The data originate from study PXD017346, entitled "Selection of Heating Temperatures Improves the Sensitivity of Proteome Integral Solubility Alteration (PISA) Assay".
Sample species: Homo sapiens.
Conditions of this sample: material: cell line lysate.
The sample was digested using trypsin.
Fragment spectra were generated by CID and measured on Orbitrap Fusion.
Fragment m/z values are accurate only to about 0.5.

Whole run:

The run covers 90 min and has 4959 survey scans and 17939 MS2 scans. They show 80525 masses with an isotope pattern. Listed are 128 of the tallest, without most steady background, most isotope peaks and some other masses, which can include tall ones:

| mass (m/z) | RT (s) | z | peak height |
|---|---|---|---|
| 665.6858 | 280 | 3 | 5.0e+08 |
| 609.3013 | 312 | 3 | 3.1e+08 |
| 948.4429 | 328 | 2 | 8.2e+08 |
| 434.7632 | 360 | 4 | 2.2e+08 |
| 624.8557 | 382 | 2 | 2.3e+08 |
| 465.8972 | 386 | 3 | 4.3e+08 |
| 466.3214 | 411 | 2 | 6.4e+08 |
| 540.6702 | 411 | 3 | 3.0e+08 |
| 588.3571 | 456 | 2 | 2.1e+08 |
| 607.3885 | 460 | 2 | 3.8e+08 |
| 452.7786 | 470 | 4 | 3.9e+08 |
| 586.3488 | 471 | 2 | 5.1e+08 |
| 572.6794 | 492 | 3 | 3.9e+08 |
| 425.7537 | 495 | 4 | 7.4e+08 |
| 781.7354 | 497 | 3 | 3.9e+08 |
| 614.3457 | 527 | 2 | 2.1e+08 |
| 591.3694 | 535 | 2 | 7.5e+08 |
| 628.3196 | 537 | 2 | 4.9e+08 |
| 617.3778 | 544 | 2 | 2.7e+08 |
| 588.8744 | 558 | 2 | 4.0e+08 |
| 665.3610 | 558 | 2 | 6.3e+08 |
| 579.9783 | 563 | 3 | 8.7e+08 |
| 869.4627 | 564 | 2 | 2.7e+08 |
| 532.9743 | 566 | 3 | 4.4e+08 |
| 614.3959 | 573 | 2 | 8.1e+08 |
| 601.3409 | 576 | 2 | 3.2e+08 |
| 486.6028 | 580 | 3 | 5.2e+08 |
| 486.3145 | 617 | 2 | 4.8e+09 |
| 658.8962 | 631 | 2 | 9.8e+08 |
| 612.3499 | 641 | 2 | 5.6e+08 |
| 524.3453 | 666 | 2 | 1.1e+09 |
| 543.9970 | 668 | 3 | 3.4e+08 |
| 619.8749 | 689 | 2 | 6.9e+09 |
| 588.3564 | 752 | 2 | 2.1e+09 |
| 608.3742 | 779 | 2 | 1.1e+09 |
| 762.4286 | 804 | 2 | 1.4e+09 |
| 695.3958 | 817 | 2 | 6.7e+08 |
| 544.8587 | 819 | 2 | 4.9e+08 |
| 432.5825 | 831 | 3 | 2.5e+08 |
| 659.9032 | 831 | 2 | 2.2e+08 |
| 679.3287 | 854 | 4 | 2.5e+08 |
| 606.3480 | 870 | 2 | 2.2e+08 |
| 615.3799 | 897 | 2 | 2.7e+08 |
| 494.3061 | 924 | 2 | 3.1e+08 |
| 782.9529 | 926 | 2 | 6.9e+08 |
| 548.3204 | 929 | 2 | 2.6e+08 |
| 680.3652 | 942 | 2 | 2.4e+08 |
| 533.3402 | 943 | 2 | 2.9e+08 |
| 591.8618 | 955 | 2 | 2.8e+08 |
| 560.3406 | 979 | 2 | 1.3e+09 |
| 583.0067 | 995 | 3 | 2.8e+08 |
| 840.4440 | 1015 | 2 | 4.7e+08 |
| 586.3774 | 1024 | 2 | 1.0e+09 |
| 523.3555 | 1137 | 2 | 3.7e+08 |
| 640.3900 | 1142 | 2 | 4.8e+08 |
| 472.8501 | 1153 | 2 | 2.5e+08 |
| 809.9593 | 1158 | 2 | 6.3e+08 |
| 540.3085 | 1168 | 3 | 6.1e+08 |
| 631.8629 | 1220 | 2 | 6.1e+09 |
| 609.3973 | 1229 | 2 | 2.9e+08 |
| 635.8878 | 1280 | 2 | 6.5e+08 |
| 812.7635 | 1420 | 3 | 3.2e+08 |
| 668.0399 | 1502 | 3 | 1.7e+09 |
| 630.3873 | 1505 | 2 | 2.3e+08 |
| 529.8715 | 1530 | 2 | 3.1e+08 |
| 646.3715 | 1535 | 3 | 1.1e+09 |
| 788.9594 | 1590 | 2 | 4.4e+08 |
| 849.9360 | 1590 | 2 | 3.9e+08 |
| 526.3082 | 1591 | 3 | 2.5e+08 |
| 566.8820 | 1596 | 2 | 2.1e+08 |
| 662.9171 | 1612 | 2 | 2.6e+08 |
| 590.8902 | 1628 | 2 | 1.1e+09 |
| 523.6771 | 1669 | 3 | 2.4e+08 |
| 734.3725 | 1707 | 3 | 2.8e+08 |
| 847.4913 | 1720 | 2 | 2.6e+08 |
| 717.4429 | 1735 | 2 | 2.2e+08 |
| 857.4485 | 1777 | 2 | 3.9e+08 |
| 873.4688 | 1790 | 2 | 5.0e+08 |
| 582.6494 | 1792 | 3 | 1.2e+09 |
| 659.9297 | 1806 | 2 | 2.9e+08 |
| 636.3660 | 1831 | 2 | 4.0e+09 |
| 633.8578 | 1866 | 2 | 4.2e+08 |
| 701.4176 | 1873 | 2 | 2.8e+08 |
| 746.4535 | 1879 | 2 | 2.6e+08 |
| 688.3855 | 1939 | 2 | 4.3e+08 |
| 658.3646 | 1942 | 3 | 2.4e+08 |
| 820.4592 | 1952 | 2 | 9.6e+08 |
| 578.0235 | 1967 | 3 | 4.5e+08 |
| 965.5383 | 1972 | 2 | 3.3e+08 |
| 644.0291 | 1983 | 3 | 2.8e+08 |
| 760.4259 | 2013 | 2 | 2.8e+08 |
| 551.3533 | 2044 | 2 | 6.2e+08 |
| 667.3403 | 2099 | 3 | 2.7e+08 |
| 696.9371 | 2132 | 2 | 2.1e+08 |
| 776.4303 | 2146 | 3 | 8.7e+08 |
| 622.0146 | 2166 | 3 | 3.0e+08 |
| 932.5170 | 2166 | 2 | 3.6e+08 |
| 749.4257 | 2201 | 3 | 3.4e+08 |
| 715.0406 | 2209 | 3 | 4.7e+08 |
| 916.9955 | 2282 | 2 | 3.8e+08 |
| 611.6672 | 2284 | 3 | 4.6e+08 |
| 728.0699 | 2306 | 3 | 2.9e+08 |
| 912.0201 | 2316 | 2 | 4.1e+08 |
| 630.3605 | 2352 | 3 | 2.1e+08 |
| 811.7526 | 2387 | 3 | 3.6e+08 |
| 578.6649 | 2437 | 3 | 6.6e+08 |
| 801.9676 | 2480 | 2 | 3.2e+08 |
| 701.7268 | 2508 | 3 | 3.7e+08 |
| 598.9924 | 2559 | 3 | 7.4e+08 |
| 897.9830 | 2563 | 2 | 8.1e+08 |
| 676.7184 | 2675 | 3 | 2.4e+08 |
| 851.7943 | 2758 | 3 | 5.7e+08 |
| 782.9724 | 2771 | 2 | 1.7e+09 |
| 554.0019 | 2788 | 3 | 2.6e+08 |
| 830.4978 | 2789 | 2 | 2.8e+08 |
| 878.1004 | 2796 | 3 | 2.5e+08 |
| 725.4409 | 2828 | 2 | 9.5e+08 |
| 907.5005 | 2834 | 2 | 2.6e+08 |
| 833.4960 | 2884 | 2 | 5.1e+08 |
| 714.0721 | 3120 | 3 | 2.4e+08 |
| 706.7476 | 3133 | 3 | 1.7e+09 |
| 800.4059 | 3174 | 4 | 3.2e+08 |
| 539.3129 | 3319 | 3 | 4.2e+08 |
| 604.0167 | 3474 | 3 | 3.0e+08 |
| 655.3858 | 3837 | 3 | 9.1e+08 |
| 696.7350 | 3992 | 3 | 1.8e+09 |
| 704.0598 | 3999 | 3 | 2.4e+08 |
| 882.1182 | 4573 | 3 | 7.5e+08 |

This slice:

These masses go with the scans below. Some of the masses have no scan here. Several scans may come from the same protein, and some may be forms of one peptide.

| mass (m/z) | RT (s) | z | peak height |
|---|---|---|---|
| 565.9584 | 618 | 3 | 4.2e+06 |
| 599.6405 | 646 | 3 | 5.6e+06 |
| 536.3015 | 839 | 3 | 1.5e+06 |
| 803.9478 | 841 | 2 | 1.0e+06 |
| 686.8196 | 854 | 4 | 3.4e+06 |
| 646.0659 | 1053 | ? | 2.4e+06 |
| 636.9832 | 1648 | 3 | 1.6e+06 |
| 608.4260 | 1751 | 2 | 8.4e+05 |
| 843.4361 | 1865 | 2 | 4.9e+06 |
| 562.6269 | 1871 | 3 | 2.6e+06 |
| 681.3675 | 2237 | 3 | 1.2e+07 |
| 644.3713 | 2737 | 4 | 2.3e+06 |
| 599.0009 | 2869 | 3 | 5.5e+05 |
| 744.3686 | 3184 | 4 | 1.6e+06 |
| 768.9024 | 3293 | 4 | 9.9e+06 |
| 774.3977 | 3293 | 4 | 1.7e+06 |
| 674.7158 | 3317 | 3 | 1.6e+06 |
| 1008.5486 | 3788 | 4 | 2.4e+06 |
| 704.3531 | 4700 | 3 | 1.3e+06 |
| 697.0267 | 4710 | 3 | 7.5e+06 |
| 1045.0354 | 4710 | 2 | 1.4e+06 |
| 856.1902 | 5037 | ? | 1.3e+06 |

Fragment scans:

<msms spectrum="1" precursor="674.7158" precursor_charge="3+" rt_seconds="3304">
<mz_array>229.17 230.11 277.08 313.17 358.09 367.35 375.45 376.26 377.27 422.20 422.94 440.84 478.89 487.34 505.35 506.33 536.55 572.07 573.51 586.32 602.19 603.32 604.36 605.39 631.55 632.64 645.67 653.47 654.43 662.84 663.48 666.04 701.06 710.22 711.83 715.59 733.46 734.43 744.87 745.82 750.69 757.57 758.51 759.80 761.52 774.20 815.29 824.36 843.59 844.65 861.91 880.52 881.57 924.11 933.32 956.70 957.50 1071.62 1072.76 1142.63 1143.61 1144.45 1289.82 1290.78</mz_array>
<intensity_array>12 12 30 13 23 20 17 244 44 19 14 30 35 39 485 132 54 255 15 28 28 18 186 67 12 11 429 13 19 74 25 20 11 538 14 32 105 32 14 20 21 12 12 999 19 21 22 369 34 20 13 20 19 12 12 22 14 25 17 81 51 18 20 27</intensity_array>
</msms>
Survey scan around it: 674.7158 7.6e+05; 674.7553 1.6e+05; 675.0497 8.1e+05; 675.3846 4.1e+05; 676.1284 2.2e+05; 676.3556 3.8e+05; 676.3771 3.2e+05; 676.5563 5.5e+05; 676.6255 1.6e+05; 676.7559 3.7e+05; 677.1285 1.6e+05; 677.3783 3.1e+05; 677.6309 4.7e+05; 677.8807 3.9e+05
Annotation: 367.35 y4++, 376.26 y1+, 377.27 y1+ M+1, 440.84 y5++, 478.89 b6++, 487.34 y2-H2O+, 505.35 y2+, 506.33 y2+ M+1, 536.55 b7++, 572.07 b8++, 586.32 y3-H2O+, 604.36 y3+, 605.39 y3+ M+1, 645.67 b9++, 710.22 b10++, 715.59 b4+, 733.46 y4+, 734.43 y4+ M+1, 759.80 b11++, 824.36 b12++, 843.59 b5+, 844.65 b5+ M+1, 880.52 y5+, 956.70 b6+, 957.50 b6+ M+1, 1071.62 b7+, 1072.76 b7+ M+1, 1142.63 b8+, 1143.61 b8+ M+1, 1290.78 y9-NH3+
Peptide call: (tmt)-PFQLQLDAFEVEK(tmt) (confidence 99%)
Protein: Hyaluronan mediated motility receptor (HMMR, O75330)

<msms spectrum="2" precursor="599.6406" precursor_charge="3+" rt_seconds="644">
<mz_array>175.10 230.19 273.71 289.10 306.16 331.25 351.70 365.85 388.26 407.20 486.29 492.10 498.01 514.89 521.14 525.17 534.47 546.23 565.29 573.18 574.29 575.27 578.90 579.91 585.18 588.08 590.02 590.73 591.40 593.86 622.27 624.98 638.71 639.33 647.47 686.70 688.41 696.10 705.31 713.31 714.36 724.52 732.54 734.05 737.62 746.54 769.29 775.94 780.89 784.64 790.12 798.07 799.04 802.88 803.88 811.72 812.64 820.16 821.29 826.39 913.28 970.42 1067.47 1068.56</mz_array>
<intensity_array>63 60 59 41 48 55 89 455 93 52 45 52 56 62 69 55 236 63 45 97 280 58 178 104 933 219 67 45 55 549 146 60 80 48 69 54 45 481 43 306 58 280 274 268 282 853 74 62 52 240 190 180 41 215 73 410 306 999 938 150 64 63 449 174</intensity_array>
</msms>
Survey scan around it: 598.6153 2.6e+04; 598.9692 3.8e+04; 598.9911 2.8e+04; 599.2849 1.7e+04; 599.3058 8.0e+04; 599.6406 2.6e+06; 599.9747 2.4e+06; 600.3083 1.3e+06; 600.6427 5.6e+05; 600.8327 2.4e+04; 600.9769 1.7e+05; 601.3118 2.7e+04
Annotation: 175.10 y1+, 289.10 y2-NH3+, 306.16 y2+, 331.25 b1+, 365.85 b4++, 388.26 b2+, 407.20 y3+, 514.89 b8++, 521.14 y4+, 534.47 y10++, 546.23 a3+, 574.29 b3+, 575.27 b3+ M+1, 588.08 b9++, 593.86 prec-H2O+++, 622.27 y5+, 638.71 b10++, 696.10 b11++, 705.31 y12++, 713.31 b4-NH3+, 714.36 b4-NH3+ M+1, 734.05 y13++, 737.62 b12-H2O++, 746.54 b12++, 769.29 y6+, 802.88 b13-H2O++, 811.72 b13++, 826.39 y7+, 913.28 y8+, 970.42 y9+, 1067.47 y10+, 1068.56 y10+ M+1
Peptide call: (tmt)-TGWRPGSGFTNTMR (confidence 99%)
Protein: Pyruvate kinase PKM (PKM, P14618)

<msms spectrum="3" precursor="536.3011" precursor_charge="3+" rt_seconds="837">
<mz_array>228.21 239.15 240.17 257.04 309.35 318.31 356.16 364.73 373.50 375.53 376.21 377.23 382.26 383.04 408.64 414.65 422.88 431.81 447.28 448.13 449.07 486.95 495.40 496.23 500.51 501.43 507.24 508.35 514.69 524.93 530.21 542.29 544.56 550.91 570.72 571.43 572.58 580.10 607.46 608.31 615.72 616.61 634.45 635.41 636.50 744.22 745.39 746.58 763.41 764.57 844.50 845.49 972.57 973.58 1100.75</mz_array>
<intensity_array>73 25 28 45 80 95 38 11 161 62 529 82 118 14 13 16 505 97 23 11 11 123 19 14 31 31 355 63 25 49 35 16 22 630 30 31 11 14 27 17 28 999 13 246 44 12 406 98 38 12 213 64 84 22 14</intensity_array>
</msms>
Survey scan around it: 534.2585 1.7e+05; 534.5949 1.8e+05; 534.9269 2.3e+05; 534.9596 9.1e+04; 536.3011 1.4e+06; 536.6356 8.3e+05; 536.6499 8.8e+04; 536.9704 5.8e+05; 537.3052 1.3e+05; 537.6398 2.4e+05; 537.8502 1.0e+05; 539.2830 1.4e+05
Annotation: 318.31 y3++, 373.50 b5++, 376.21 y1+, 377.23 y1+ M+1, 382.26 y4++, 422.88 b6++, 431.81 y5++, 486.95 b7++, 507.24 y2+, 508.35 y2+ M+1, 550.91 b8++, 607.46 b9-H2O++, 616.61 b9++, 635.41 y3+, 636.50 y3+ M+1, 745.39 b5+, 746.58 b5+ M+1, 763.41 y4+, 764.57 y4+ M+1, 844.50 b6+, 972.57 b7+
Peptide call: (tmt)-ADSLEVQQMK(tmt) (confidence 99%)
Protein: Merlin (NF2, P35240)

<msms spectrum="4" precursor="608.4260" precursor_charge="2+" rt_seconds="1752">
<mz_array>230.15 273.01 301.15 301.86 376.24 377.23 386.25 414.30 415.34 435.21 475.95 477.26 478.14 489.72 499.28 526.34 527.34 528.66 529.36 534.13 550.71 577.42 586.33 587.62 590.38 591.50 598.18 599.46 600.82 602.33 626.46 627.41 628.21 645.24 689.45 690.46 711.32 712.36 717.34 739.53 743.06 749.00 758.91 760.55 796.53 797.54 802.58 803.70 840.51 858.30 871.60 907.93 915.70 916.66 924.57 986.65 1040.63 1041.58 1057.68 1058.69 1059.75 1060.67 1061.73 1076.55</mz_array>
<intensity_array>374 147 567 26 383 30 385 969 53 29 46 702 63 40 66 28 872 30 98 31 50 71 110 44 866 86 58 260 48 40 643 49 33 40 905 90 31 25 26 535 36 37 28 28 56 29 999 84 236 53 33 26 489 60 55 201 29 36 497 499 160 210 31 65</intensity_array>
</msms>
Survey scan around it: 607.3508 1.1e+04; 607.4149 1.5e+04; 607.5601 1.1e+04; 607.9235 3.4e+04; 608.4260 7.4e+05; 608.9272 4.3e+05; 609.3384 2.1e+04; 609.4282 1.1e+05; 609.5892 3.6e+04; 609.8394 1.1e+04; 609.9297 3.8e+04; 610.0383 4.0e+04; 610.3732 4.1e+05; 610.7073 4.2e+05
Annotation: 301.15 b1+, 376.24 y1+, 377.23 y1+ M+1, 386.25 a2+, 414.30 b2+, 415.34 b2+ M+1, 477.26 y2+, 478.14 y2+ M+1, 499.28 a3+, 527.34 b3+, 590.38 y3+, 591.50 y3+ M+1, 599.46 prec-H2O++, 626.46 b4+, 627.41 b4+ M+1, 689.45 y4+, 690.46 y4+ M+1, 739.53 b5+, 802.58 y5+, 803.70 y5+ M+1, 840.51 b6+, 915.70 y6+, 916.66 y6+ M+1
Peptide call: (tmt)-AIIVLTK(tmt) (confidence 99%)
Protein: Pyruvate kinase PKM (PKM, P14618)

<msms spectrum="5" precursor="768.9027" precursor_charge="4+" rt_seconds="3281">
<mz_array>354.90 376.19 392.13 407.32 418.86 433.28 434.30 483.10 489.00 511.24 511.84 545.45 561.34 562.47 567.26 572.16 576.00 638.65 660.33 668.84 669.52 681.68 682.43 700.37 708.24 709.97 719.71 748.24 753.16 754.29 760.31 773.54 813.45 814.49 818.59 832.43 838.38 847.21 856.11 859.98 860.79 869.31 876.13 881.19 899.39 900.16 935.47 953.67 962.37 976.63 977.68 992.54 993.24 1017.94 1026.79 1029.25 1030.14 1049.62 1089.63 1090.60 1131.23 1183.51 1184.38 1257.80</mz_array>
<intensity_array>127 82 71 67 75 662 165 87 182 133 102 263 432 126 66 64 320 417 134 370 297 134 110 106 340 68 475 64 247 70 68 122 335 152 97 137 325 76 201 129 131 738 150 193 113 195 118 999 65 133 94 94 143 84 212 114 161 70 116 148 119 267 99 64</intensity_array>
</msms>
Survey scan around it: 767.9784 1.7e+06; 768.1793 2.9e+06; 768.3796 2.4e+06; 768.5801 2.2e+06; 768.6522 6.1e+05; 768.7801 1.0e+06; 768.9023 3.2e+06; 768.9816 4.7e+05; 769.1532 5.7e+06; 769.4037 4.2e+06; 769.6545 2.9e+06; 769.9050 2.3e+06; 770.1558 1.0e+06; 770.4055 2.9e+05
Annotation: 354.90 y4++, 376.19 y1+, 407.32 b6++, 418.86 y5++, 433.28 y2+, 434.30 y2+ M+1, 511.24 y7++, 561.34 y3+, 562.47 y3+ M+1, 572.16 b3+, 576.00 y8++, 668.84 y9++, 700.37 b5+, 708.24 y4+, 719.71 y10++, 813.45 b6+, 814.49 b6+ M+1, 856.11 y12++, 859.98 b14-H2O++, 869.31 b14++, 899.39 y13++, 962.37 b15++, 976.63 b7+, 977.68 b7+ M+1, 992.54 y15++, 1026.79 b16++, 1089.63 b8+, 1183.51 b19++, 1257.80 b10-H2O+
Peptide call: (tmt)-TQLGAIYIDASC(cam)LTWEGQQFQGK(tmt) (confidence 99%)
Protein: Nuclear transport factor 2 (NUTF2, P61970)

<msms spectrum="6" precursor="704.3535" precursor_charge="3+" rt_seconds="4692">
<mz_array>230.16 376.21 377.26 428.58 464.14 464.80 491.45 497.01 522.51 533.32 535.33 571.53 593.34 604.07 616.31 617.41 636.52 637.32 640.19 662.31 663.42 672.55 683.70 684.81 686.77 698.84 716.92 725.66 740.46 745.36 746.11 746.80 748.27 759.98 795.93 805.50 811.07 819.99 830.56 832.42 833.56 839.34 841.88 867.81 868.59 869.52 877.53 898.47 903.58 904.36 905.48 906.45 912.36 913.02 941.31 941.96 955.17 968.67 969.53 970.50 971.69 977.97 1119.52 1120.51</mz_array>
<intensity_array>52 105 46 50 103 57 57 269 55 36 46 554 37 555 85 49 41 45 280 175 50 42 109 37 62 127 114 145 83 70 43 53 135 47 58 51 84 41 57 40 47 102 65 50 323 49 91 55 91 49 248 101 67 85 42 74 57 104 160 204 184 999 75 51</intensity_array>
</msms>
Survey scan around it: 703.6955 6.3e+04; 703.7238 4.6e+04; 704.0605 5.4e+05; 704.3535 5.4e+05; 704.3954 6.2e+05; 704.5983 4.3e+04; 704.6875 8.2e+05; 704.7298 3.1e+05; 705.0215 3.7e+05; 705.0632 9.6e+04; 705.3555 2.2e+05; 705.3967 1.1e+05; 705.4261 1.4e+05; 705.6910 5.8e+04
Annotation: 533.32 b3+, 571.53 b8++, 593.34 y5+, 604.07 y10++, 662.31 b4+, 663.42 b4+ M+1, 725.66 y12++, 740.46 y6+, 759.98 b11++, 839.34 y7+ or y14++, 867.81 y15++, 877.53 a6+, 903.58 b14-H2O++, 905.48 b6+, 906.45 b6+ M+1, 912.36 b14++, 970.50 y8+
Peptide call: (tmt)-FGVEQDVDMVFASFIR, carrying a sodium ion in place of a proton (+21.982 Da) at an undetermined site (confidence 90%)
Protein: Pyruvate kinase PKM (PKM, P14618)

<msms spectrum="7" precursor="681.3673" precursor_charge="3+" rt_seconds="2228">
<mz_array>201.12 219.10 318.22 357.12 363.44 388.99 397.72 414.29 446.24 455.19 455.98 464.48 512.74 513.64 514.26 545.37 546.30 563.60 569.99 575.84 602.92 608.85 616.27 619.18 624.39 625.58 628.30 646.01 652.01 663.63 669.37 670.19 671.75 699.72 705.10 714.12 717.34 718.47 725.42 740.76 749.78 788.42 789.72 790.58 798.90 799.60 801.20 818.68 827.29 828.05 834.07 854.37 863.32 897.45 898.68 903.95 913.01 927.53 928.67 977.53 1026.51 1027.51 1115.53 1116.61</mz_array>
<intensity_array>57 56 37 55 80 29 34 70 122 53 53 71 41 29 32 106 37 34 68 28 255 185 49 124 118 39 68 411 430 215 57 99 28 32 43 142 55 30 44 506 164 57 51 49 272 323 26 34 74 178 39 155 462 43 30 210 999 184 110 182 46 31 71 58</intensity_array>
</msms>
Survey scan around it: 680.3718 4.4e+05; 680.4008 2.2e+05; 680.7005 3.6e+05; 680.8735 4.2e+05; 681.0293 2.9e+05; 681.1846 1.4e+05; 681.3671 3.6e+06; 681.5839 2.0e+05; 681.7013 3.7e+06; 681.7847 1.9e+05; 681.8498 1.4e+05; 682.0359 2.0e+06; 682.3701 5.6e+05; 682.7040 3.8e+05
Annotation: 201.12 y2-H2O+, 219.10 y2+, 318.22 y3+, 414.29 b2+, 446.24 y5+, 545.37 y6+, 546.30 y6+ M+1, 616.27 y7+, 619.18 b10-H2O++, 624.39 b4+, 625.58 b4+ M+1, 663.63 b11++, 714.12 b12++, 717.34 y8+, 718.47 y8+ M+1, 725.42 b5+, 740.76 b13-H2O++, 749.78 b13++, 788.42 y9+, 798.90 b14++, 854.37 b16-H2O++ or b16-NH3++, 863.32 b16++, 903.95 b17-H2O++ or b17-NH3++, 927.53 b7+, 928.67 b7+ M+1, 1115.53 y12+, 1116.61 y12+ M+1
Peptide call: (tmt)-LAPITSDPTEATAVGAVEA (confidence 90%)
Protein: Pyruvate kinase PKM (PKM, P14618)

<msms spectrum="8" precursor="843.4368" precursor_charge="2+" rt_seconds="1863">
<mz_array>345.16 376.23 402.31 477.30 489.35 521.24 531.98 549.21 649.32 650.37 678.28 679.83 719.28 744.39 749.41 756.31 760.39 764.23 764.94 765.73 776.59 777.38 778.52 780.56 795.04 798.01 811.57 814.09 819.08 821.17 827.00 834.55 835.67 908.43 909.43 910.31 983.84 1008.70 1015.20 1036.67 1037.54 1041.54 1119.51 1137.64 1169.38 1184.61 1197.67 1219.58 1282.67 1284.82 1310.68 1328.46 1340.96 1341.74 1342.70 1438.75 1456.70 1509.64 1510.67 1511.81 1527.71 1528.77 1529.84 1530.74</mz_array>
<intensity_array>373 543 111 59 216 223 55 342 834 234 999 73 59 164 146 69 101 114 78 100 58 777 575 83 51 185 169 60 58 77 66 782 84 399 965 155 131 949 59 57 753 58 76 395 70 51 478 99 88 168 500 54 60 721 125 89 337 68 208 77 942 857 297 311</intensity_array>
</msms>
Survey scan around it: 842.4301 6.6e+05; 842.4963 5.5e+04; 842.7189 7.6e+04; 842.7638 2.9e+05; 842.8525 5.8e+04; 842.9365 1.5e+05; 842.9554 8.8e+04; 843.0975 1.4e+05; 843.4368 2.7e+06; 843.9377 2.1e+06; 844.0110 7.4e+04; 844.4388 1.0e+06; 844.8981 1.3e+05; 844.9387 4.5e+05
Annotation: 345.16 b1+, 376.23 y1+, 402.31 b2+, 489.35 y2+, 521.24 a3+, 549.21 b3+, 649.32 y3+, 678.28 b4+, 749.41 a5+, 760.39 y4-H2O+, 777.38 b5+, 834.55 prec-H2O++, 908.43 b6+, 909.43 y5+, 910.31 y5+ M+1, 1008.70 y6+, 1037.54 b7+, 1119.51 y7-H2O+, 1137.64 y7+, 1169.38 a8+, 1197.67 b8+, 1282.67 a9+, 1284.82 y8+, 1310.68 b9+, 1341.74 y9+, 1342.70 y9+ M+1
Peptide call: (tmt)-DGFEVMEC(cam)IK(tmt) (confidence 99%)
Protein: WD repeat-containing protein 70 (WDR70, Q9NW82)

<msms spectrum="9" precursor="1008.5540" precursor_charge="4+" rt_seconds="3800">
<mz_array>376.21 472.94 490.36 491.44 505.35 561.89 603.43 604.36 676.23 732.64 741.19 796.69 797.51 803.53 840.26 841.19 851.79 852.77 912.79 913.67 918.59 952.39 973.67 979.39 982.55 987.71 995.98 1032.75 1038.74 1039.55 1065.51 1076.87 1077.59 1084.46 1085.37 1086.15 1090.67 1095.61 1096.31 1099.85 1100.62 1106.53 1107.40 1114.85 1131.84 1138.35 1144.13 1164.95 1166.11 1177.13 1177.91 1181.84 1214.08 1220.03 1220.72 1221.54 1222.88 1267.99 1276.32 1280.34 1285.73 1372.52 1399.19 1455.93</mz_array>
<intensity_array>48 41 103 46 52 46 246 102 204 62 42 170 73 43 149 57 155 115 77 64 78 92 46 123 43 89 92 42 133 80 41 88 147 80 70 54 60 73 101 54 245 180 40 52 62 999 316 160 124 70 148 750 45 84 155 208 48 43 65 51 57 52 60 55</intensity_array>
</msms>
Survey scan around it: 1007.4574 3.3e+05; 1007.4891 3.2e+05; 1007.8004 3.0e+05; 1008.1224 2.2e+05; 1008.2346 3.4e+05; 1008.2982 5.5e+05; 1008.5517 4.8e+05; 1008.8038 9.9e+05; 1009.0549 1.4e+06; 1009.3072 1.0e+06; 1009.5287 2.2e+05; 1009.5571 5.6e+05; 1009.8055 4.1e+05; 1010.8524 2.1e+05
Annotation: 376.21 y1+, 490.36 y2+, 491.44 y2+ M+1, 505.35 b7++, 561.89 b8++, 603.43 y3+ or b3+, 676.23 b10++, 732.64 b11++, 796.69 b12++, 803.53 y5+, 840.26 b13++, 918.59 y6+, 979.39 b15++, 1095.61 y16++, 1100.62 b18++, 1164.95 b19++, 1177.13 y17++, 1220.72 y18++
Peptide call: (tmt)-IYPHGLVLLDLQSYDGDAQGK(tmt)EEIDSILNK(tmt) (confidence 99%)
Protein: Spermine synthase (SMS, P52788)

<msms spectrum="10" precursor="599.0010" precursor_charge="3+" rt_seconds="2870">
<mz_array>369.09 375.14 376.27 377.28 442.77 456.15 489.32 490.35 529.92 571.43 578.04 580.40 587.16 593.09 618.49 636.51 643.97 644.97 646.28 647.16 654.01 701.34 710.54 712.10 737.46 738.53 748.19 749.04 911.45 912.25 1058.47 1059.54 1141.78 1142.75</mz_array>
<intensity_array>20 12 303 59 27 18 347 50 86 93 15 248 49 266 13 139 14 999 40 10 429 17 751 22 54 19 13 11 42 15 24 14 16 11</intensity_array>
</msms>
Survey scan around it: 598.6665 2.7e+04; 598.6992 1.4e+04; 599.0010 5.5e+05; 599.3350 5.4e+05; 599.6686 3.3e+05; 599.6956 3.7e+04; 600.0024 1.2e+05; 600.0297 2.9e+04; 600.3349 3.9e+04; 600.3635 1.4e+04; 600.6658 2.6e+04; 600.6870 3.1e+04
Annotation: 376.27 y1+, 377.28 y1+ M+1, 442.77 y5++, 489.32 y2+, 490.35 y2+ M+1, 529.92 b7++, 571.43 b8-H2O++, 580.40 b8++, 593.09 prec-H2O+++, 636.51 y3+, 644.97 b9-H2O++, 654.01 b9++, 710.54 b10++, 737.46 y4+, 738.53 y4+ M+1, 911.45 b6+, 912.25 b6+ M+1, 1058.47 b7+, 1059.54 b7+ M+1
Peptide call: (tmt)-LSC(cam)SAYFTFLK(tmt) (confidence 99%)
Protein: Serine/threonine-protein kinase SMG1 (SMG1, Q96Q15)

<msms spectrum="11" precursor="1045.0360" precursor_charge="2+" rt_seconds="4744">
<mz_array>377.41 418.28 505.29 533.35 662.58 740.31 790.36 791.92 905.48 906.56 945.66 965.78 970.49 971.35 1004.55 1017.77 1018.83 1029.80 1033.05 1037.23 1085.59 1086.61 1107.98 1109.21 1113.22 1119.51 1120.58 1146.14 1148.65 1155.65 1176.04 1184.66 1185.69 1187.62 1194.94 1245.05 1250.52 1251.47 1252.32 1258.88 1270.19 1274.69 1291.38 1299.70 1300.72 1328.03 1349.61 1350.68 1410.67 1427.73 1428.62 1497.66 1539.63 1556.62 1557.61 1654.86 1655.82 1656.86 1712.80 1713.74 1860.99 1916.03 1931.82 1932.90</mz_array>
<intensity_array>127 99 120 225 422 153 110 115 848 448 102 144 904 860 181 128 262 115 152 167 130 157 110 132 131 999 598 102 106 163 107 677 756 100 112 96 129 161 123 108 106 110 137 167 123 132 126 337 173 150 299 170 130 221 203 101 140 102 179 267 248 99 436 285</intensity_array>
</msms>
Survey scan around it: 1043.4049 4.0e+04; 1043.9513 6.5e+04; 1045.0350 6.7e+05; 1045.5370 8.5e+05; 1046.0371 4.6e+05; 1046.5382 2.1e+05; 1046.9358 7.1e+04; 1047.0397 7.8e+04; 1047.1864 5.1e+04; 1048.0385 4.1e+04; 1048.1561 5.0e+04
Compared with scan 6, the neutral mass is about 21.98 Da lighter. Shared peaks include scan 6's b3+, b4+, b6+, y6+ and y8+.
Annotation: 377.41 b1+, 418.28 y3-NH3+, 505.29 a3+ or y4-NH3+, 533.35 b3+, 662.58 b4+, 740.31 y6+, 790.36 b5+, 905.48 b6+, 906.56 b6+ M+1, 970.49 y8+, 1004.55 b7+, 1085.59 y9+, 1119.51 b8+, 1120.58 b8+ M+1, 1184.66 y10+, 1250.52 b9+, 1299.70 y11+, 1300.72 y11+ M+1, 1349.61 b10+, 1410.67 y12-NH3+, 1427.73 y12+, 1556.62 y13+, 1557.61 y13+ M+1, 1654.86 b13+, 1655.82 y14+, 1656.86 y14+ M+1, 1712.80 y15+
Peptide call: (tmt)-FGVEQDVDMVFASFIR (confidence 99%)
Protein: Pyruvate kinase PKM (PKM, P14618)

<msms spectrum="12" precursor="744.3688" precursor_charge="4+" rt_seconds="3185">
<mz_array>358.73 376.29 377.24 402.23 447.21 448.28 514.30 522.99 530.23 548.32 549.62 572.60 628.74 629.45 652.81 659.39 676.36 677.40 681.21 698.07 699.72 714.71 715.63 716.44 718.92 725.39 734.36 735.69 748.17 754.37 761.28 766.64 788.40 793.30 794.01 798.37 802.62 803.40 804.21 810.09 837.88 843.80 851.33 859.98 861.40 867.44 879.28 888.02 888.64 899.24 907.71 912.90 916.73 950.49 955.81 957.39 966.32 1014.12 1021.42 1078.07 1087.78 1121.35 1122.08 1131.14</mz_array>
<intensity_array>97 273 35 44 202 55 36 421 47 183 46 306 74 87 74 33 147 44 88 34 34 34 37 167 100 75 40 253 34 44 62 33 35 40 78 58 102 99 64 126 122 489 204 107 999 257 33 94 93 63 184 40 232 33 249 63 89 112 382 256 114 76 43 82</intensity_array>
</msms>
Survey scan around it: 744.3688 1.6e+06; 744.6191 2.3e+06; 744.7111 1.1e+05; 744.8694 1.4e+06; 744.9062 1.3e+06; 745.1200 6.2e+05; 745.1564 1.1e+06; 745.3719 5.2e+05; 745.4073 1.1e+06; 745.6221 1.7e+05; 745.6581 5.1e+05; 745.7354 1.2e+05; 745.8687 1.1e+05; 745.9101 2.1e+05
Annotation: 376.29 y1+, 377.24 y1+ M+1, 402.23 a2+, 447.21 y2+, 448.28 y2+ M+1, 522.99 b9++, 548.32 y3+, 572.60 b10++, 788.40 b6+, 802.62 y13++, 859.98 y14++, 888.02 b16++, 916.73 y15++, 966.32 y16++, 1087.78 y8+
Peptide call: (tmt)-AEGSDVANAVLDGADC(cam)IMLSGETAK(tmt) + a sodium ion in place of a proton (+21.982 Da) (site open) (confidence 90%)
Protein: Pyruvate kinase PKM (PKM, P14618)

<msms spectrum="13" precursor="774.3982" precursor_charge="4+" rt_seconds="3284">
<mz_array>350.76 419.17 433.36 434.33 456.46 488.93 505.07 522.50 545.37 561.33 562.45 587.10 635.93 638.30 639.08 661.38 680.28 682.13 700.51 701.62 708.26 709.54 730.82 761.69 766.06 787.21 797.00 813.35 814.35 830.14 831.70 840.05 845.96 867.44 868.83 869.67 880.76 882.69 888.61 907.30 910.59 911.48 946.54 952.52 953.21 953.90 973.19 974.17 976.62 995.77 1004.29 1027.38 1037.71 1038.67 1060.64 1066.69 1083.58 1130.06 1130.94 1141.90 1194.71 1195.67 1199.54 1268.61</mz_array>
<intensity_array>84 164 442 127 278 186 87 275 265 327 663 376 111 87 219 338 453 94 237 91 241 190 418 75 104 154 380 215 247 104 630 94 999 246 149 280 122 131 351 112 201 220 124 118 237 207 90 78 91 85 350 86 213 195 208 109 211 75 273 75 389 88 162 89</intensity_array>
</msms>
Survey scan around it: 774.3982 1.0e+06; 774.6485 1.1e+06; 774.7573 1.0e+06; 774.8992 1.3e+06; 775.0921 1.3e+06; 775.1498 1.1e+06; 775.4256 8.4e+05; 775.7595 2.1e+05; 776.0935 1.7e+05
Compared with scan 5, the neutral mass is about 21.98 Da heavier. Recurring here: scan 5's b5+, b6+, b7+, b14++, y2+, y3+ and y4+. Moved by the same mass, divided by the ion's charge: scan 5's b16++ to 1037.71, y8++ to 587.10, y13++ to 910.59.
Annotation: 433.36 y2+, 434.33 y2+ M+1, 561.33 y3+, 587.10 y8++, 682.13 b11++, 700.51 b5+, 701.62 b5+ M+1, 708.26 y4+, 761.69 b12++, 787.21 y11++, 813.35 b6+, 868.83 b14++, 910.59 y13++, 953.21 b15-H2O++, 976.62 b7+, 1037.71 b16++, 1130.06 b18++, 1141.90 y17++
Peptide call: (tmt)-TQLGAIYIDASC(cam)LTWEGQQFQGK(tmt) and a sodium ion in place of a proton (+21.982 Da), position not fixed by the fragments (confidence 90%)
Protein: Nuclear transport factor 2 (NUTF2, P61970)

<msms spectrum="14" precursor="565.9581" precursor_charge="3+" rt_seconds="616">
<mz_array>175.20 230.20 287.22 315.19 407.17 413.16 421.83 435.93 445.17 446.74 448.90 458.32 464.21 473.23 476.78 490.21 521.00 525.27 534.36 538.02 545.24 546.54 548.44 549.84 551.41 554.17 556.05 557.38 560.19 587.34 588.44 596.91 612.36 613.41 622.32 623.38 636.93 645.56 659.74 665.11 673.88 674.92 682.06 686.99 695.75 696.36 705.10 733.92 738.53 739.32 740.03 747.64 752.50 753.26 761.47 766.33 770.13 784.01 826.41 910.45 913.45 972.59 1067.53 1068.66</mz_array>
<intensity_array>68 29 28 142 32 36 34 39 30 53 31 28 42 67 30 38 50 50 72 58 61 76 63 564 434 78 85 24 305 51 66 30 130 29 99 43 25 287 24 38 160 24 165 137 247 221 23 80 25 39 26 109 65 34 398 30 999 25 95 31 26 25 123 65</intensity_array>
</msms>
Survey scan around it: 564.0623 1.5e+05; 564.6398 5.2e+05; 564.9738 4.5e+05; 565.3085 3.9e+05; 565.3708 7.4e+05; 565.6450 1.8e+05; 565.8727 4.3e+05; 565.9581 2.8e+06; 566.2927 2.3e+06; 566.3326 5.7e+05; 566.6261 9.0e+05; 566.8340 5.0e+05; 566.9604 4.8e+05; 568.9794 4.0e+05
Relative to scan 2, this peptide measures about 101.05 Da lighter. Shared peaks include scan 2's y1+, y3+, y5+, y7+, y8+, y10+ and y10++. Moved by the same mass, divided by the ion's charge: that scan's b2+ to 287.22 (b1+ here), b3+ to 473.23 (b2+ here), b4++ to 315.19 (b3++ here), b10++ to 588.44 (b9++ here), b11++ to 645.56 (b10++ here).
Annotation: 175.20 y1+, 287.22 b1+, 315.19 b3++, 407.17 y3+, 435.93 b6++, 473.23 b2+, 534.36 y10++, 560.19 prec-H2O+++, 588.44 b9++, 612.36 y11++ or b3-NH3+, 622.32 y5+, 623.38 y5+ M+1, 645.56 b10++, 686.99 b11-H2O++, 695.75 b11++, 761.47 b12++, 826.41 y7+, 910.45 b7-NH3+, 913.45 y8+, 1067.53 y10+, 1068.66 y10+ M+1
Peptide call: (tmt)-GWRPGSGFTNTMR (confidence 99%)
Protein: Pyruvate kinase PKM (PKM, P14618)

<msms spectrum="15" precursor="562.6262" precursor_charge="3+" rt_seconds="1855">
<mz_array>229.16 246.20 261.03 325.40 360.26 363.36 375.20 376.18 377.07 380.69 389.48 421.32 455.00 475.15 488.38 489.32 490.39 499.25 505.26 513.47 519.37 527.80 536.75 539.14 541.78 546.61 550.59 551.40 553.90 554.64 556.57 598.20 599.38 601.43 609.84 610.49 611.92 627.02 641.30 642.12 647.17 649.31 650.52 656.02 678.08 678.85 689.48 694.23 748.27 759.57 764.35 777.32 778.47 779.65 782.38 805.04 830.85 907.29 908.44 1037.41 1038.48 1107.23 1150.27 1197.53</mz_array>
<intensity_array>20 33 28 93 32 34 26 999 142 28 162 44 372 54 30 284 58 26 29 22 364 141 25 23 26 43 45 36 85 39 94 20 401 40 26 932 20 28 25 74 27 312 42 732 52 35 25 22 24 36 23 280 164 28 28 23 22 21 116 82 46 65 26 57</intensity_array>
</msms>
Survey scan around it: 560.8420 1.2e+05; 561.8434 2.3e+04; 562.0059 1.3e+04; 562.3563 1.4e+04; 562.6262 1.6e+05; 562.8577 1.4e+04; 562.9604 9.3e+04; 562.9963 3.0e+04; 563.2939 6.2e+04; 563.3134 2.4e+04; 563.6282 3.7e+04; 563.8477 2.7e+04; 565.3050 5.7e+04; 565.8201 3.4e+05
Same neutral mass as scan 8, in a different charge state and at about the same time. Shared peaks include that scan's b5+, b6+, b7+, b8+, y1+, y2+ and y3+.
Annotation: 325.40 y3++, 376.18 y1+, 377.07 y1+ M+1, 389.48 b5++ or y4++, 455.00 b6++ or y5++, 489.32 y2+, 490.39 y2+ M+1, 519.37 b7++, 556.57 prec-H2O+++, 599.38 b8++, 649.31 y3+, 656.02 b9++, 777.32 b5+, 908.44 b6+, 1037.41 b7+, 1038.48 b7+ M+1, 1197.53 b8+
Peptide call: (tmt)-DGFEVMEC(cam)IK(tmt) (confidence 99%)
Protein: WD repeat-containing protein 70 (WDR70, Q9NW82)

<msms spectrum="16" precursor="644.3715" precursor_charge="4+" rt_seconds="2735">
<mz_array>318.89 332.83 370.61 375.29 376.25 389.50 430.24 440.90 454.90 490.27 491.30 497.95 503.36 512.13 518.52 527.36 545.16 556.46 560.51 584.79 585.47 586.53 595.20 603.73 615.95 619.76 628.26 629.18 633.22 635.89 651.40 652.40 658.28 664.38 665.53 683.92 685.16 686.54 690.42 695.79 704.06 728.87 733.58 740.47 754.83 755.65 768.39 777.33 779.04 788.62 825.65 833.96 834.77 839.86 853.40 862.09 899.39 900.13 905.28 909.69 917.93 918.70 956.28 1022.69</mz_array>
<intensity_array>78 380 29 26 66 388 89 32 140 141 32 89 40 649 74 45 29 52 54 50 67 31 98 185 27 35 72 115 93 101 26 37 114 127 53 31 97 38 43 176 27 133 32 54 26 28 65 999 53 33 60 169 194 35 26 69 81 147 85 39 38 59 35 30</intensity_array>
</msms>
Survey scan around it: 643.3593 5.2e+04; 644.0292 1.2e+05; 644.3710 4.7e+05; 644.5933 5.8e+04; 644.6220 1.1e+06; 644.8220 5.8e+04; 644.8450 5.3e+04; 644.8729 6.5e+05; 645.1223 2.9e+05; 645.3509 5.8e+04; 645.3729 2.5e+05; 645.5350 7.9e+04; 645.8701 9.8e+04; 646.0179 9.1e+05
Annotation: 332.83 b4++, 376.25 y1+, 389.50 b5++, 430.24 b2+, 454.90 b6++, 490.27 y2+, 491.30 y2+ M+1, 512.13 b7++, 527.36 b3+, 603.73 b9++, 658.28 b16+++, 664.38 b4+, 665.53 b4+ M+1, 685.16 y10++, 695.79 b17+++ or b11-NH3++, 728.87 y11++, 740.47 y4+, 777.33 y12++ or b5+, 833.96 y13++, 899.39 y14++, 917.93 b15++
Peptide call: (tmt)-SLPHLMNPSISPAFLHLNK(tmt) (confidence 99%)
Protein: Ribonucleoprotein PTB-binding 2 (RAVER2, Q9HCJ3)

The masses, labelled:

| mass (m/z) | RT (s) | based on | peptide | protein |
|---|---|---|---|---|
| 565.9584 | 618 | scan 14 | (tmt)-GWRPGSGFTNTMR | PKM |
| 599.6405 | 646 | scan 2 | (tmt)-TGWRPGSGFTNTMR | PKM |
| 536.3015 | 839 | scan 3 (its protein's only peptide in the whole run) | (tmt)-ADSLEVQQMK(tmt) | NF2 (rests on one peptide) |
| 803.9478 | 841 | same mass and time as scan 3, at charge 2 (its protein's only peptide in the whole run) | (tmt)-ADSLEVQQMK(tmt) | NF2 (rests on one peptide) |
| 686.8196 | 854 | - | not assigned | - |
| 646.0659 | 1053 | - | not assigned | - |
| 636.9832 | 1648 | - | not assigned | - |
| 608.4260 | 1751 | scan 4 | (tmt)-AIIVLTK(tmt) | PKM |
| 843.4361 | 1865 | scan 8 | (tmt)-DGFEVMEC(cam)IK(tmt) | WDR70 |
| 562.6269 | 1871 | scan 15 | (tmt)-DGFEVMEC(cam)IK(tmt) | WDR70 |
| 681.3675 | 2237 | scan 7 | (tmt)-LAPITSDPTEATAVGAVEA | PKM |
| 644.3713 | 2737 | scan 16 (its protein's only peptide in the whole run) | (tmt)-SLPHLMNPSISPAFLHLNK(tmt) | RAVER2 (rests on one peptide) |
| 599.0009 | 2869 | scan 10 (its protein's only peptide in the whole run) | (tmt)-LSC(cam)SAYFTFLK(tmt) | SMG1 (rests on one peptide) |
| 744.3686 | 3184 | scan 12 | (tmt)-AEGSDVANAVLDGADC(cam)IMLSGETAK(tmt), carrying a sodium ion in place of a proton (+21.982 Da) at an undetermined site | PKM |
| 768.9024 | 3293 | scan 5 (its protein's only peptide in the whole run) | (tmt)-TQLGAIYIDASC(cam)LTWEGQQFQGK(tmt) | NUTF2 (rests on one peptide) |
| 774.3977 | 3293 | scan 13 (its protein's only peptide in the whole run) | (tmt)-TQLGAIYIDASC(cam)LTWEGQQFQGK(tmt) plus a sodium ion in place of a proton (+21.982 Da), site not determined | NUTF2 (rests on one peptide) |
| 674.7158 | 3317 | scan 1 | (tmt)-PFQLQLDAFEVEK(tmt) | HMMR |
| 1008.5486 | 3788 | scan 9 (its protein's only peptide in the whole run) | (tmt)-IYPHGLVLLDLQSYDGDAQGK(tmt)EEIDSILNK(tmt) | SMS (rests on one peptide) |
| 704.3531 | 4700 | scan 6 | (tmt)-FGVEQDVDMVFASFIR with a sodium ion in place of a proton (+21.982 Da) (unlocalised) | PKM |
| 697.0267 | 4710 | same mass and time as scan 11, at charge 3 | (tmt)-FGVEQDVDMVFASFIR | PKM |
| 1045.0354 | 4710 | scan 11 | (tmt)-FGVEQDVDMVFASFIR | PKM |
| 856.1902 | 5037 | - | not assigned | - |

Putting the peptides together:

- Scans 2, 4, 6, 7, 11, 12 and 14: 6 peptides of Pyruvate kinase PKM (PKM, P14618). These scans cover residues 231-246, 343-367, 401-419, 427-433 and 513-526 of its 531 residues.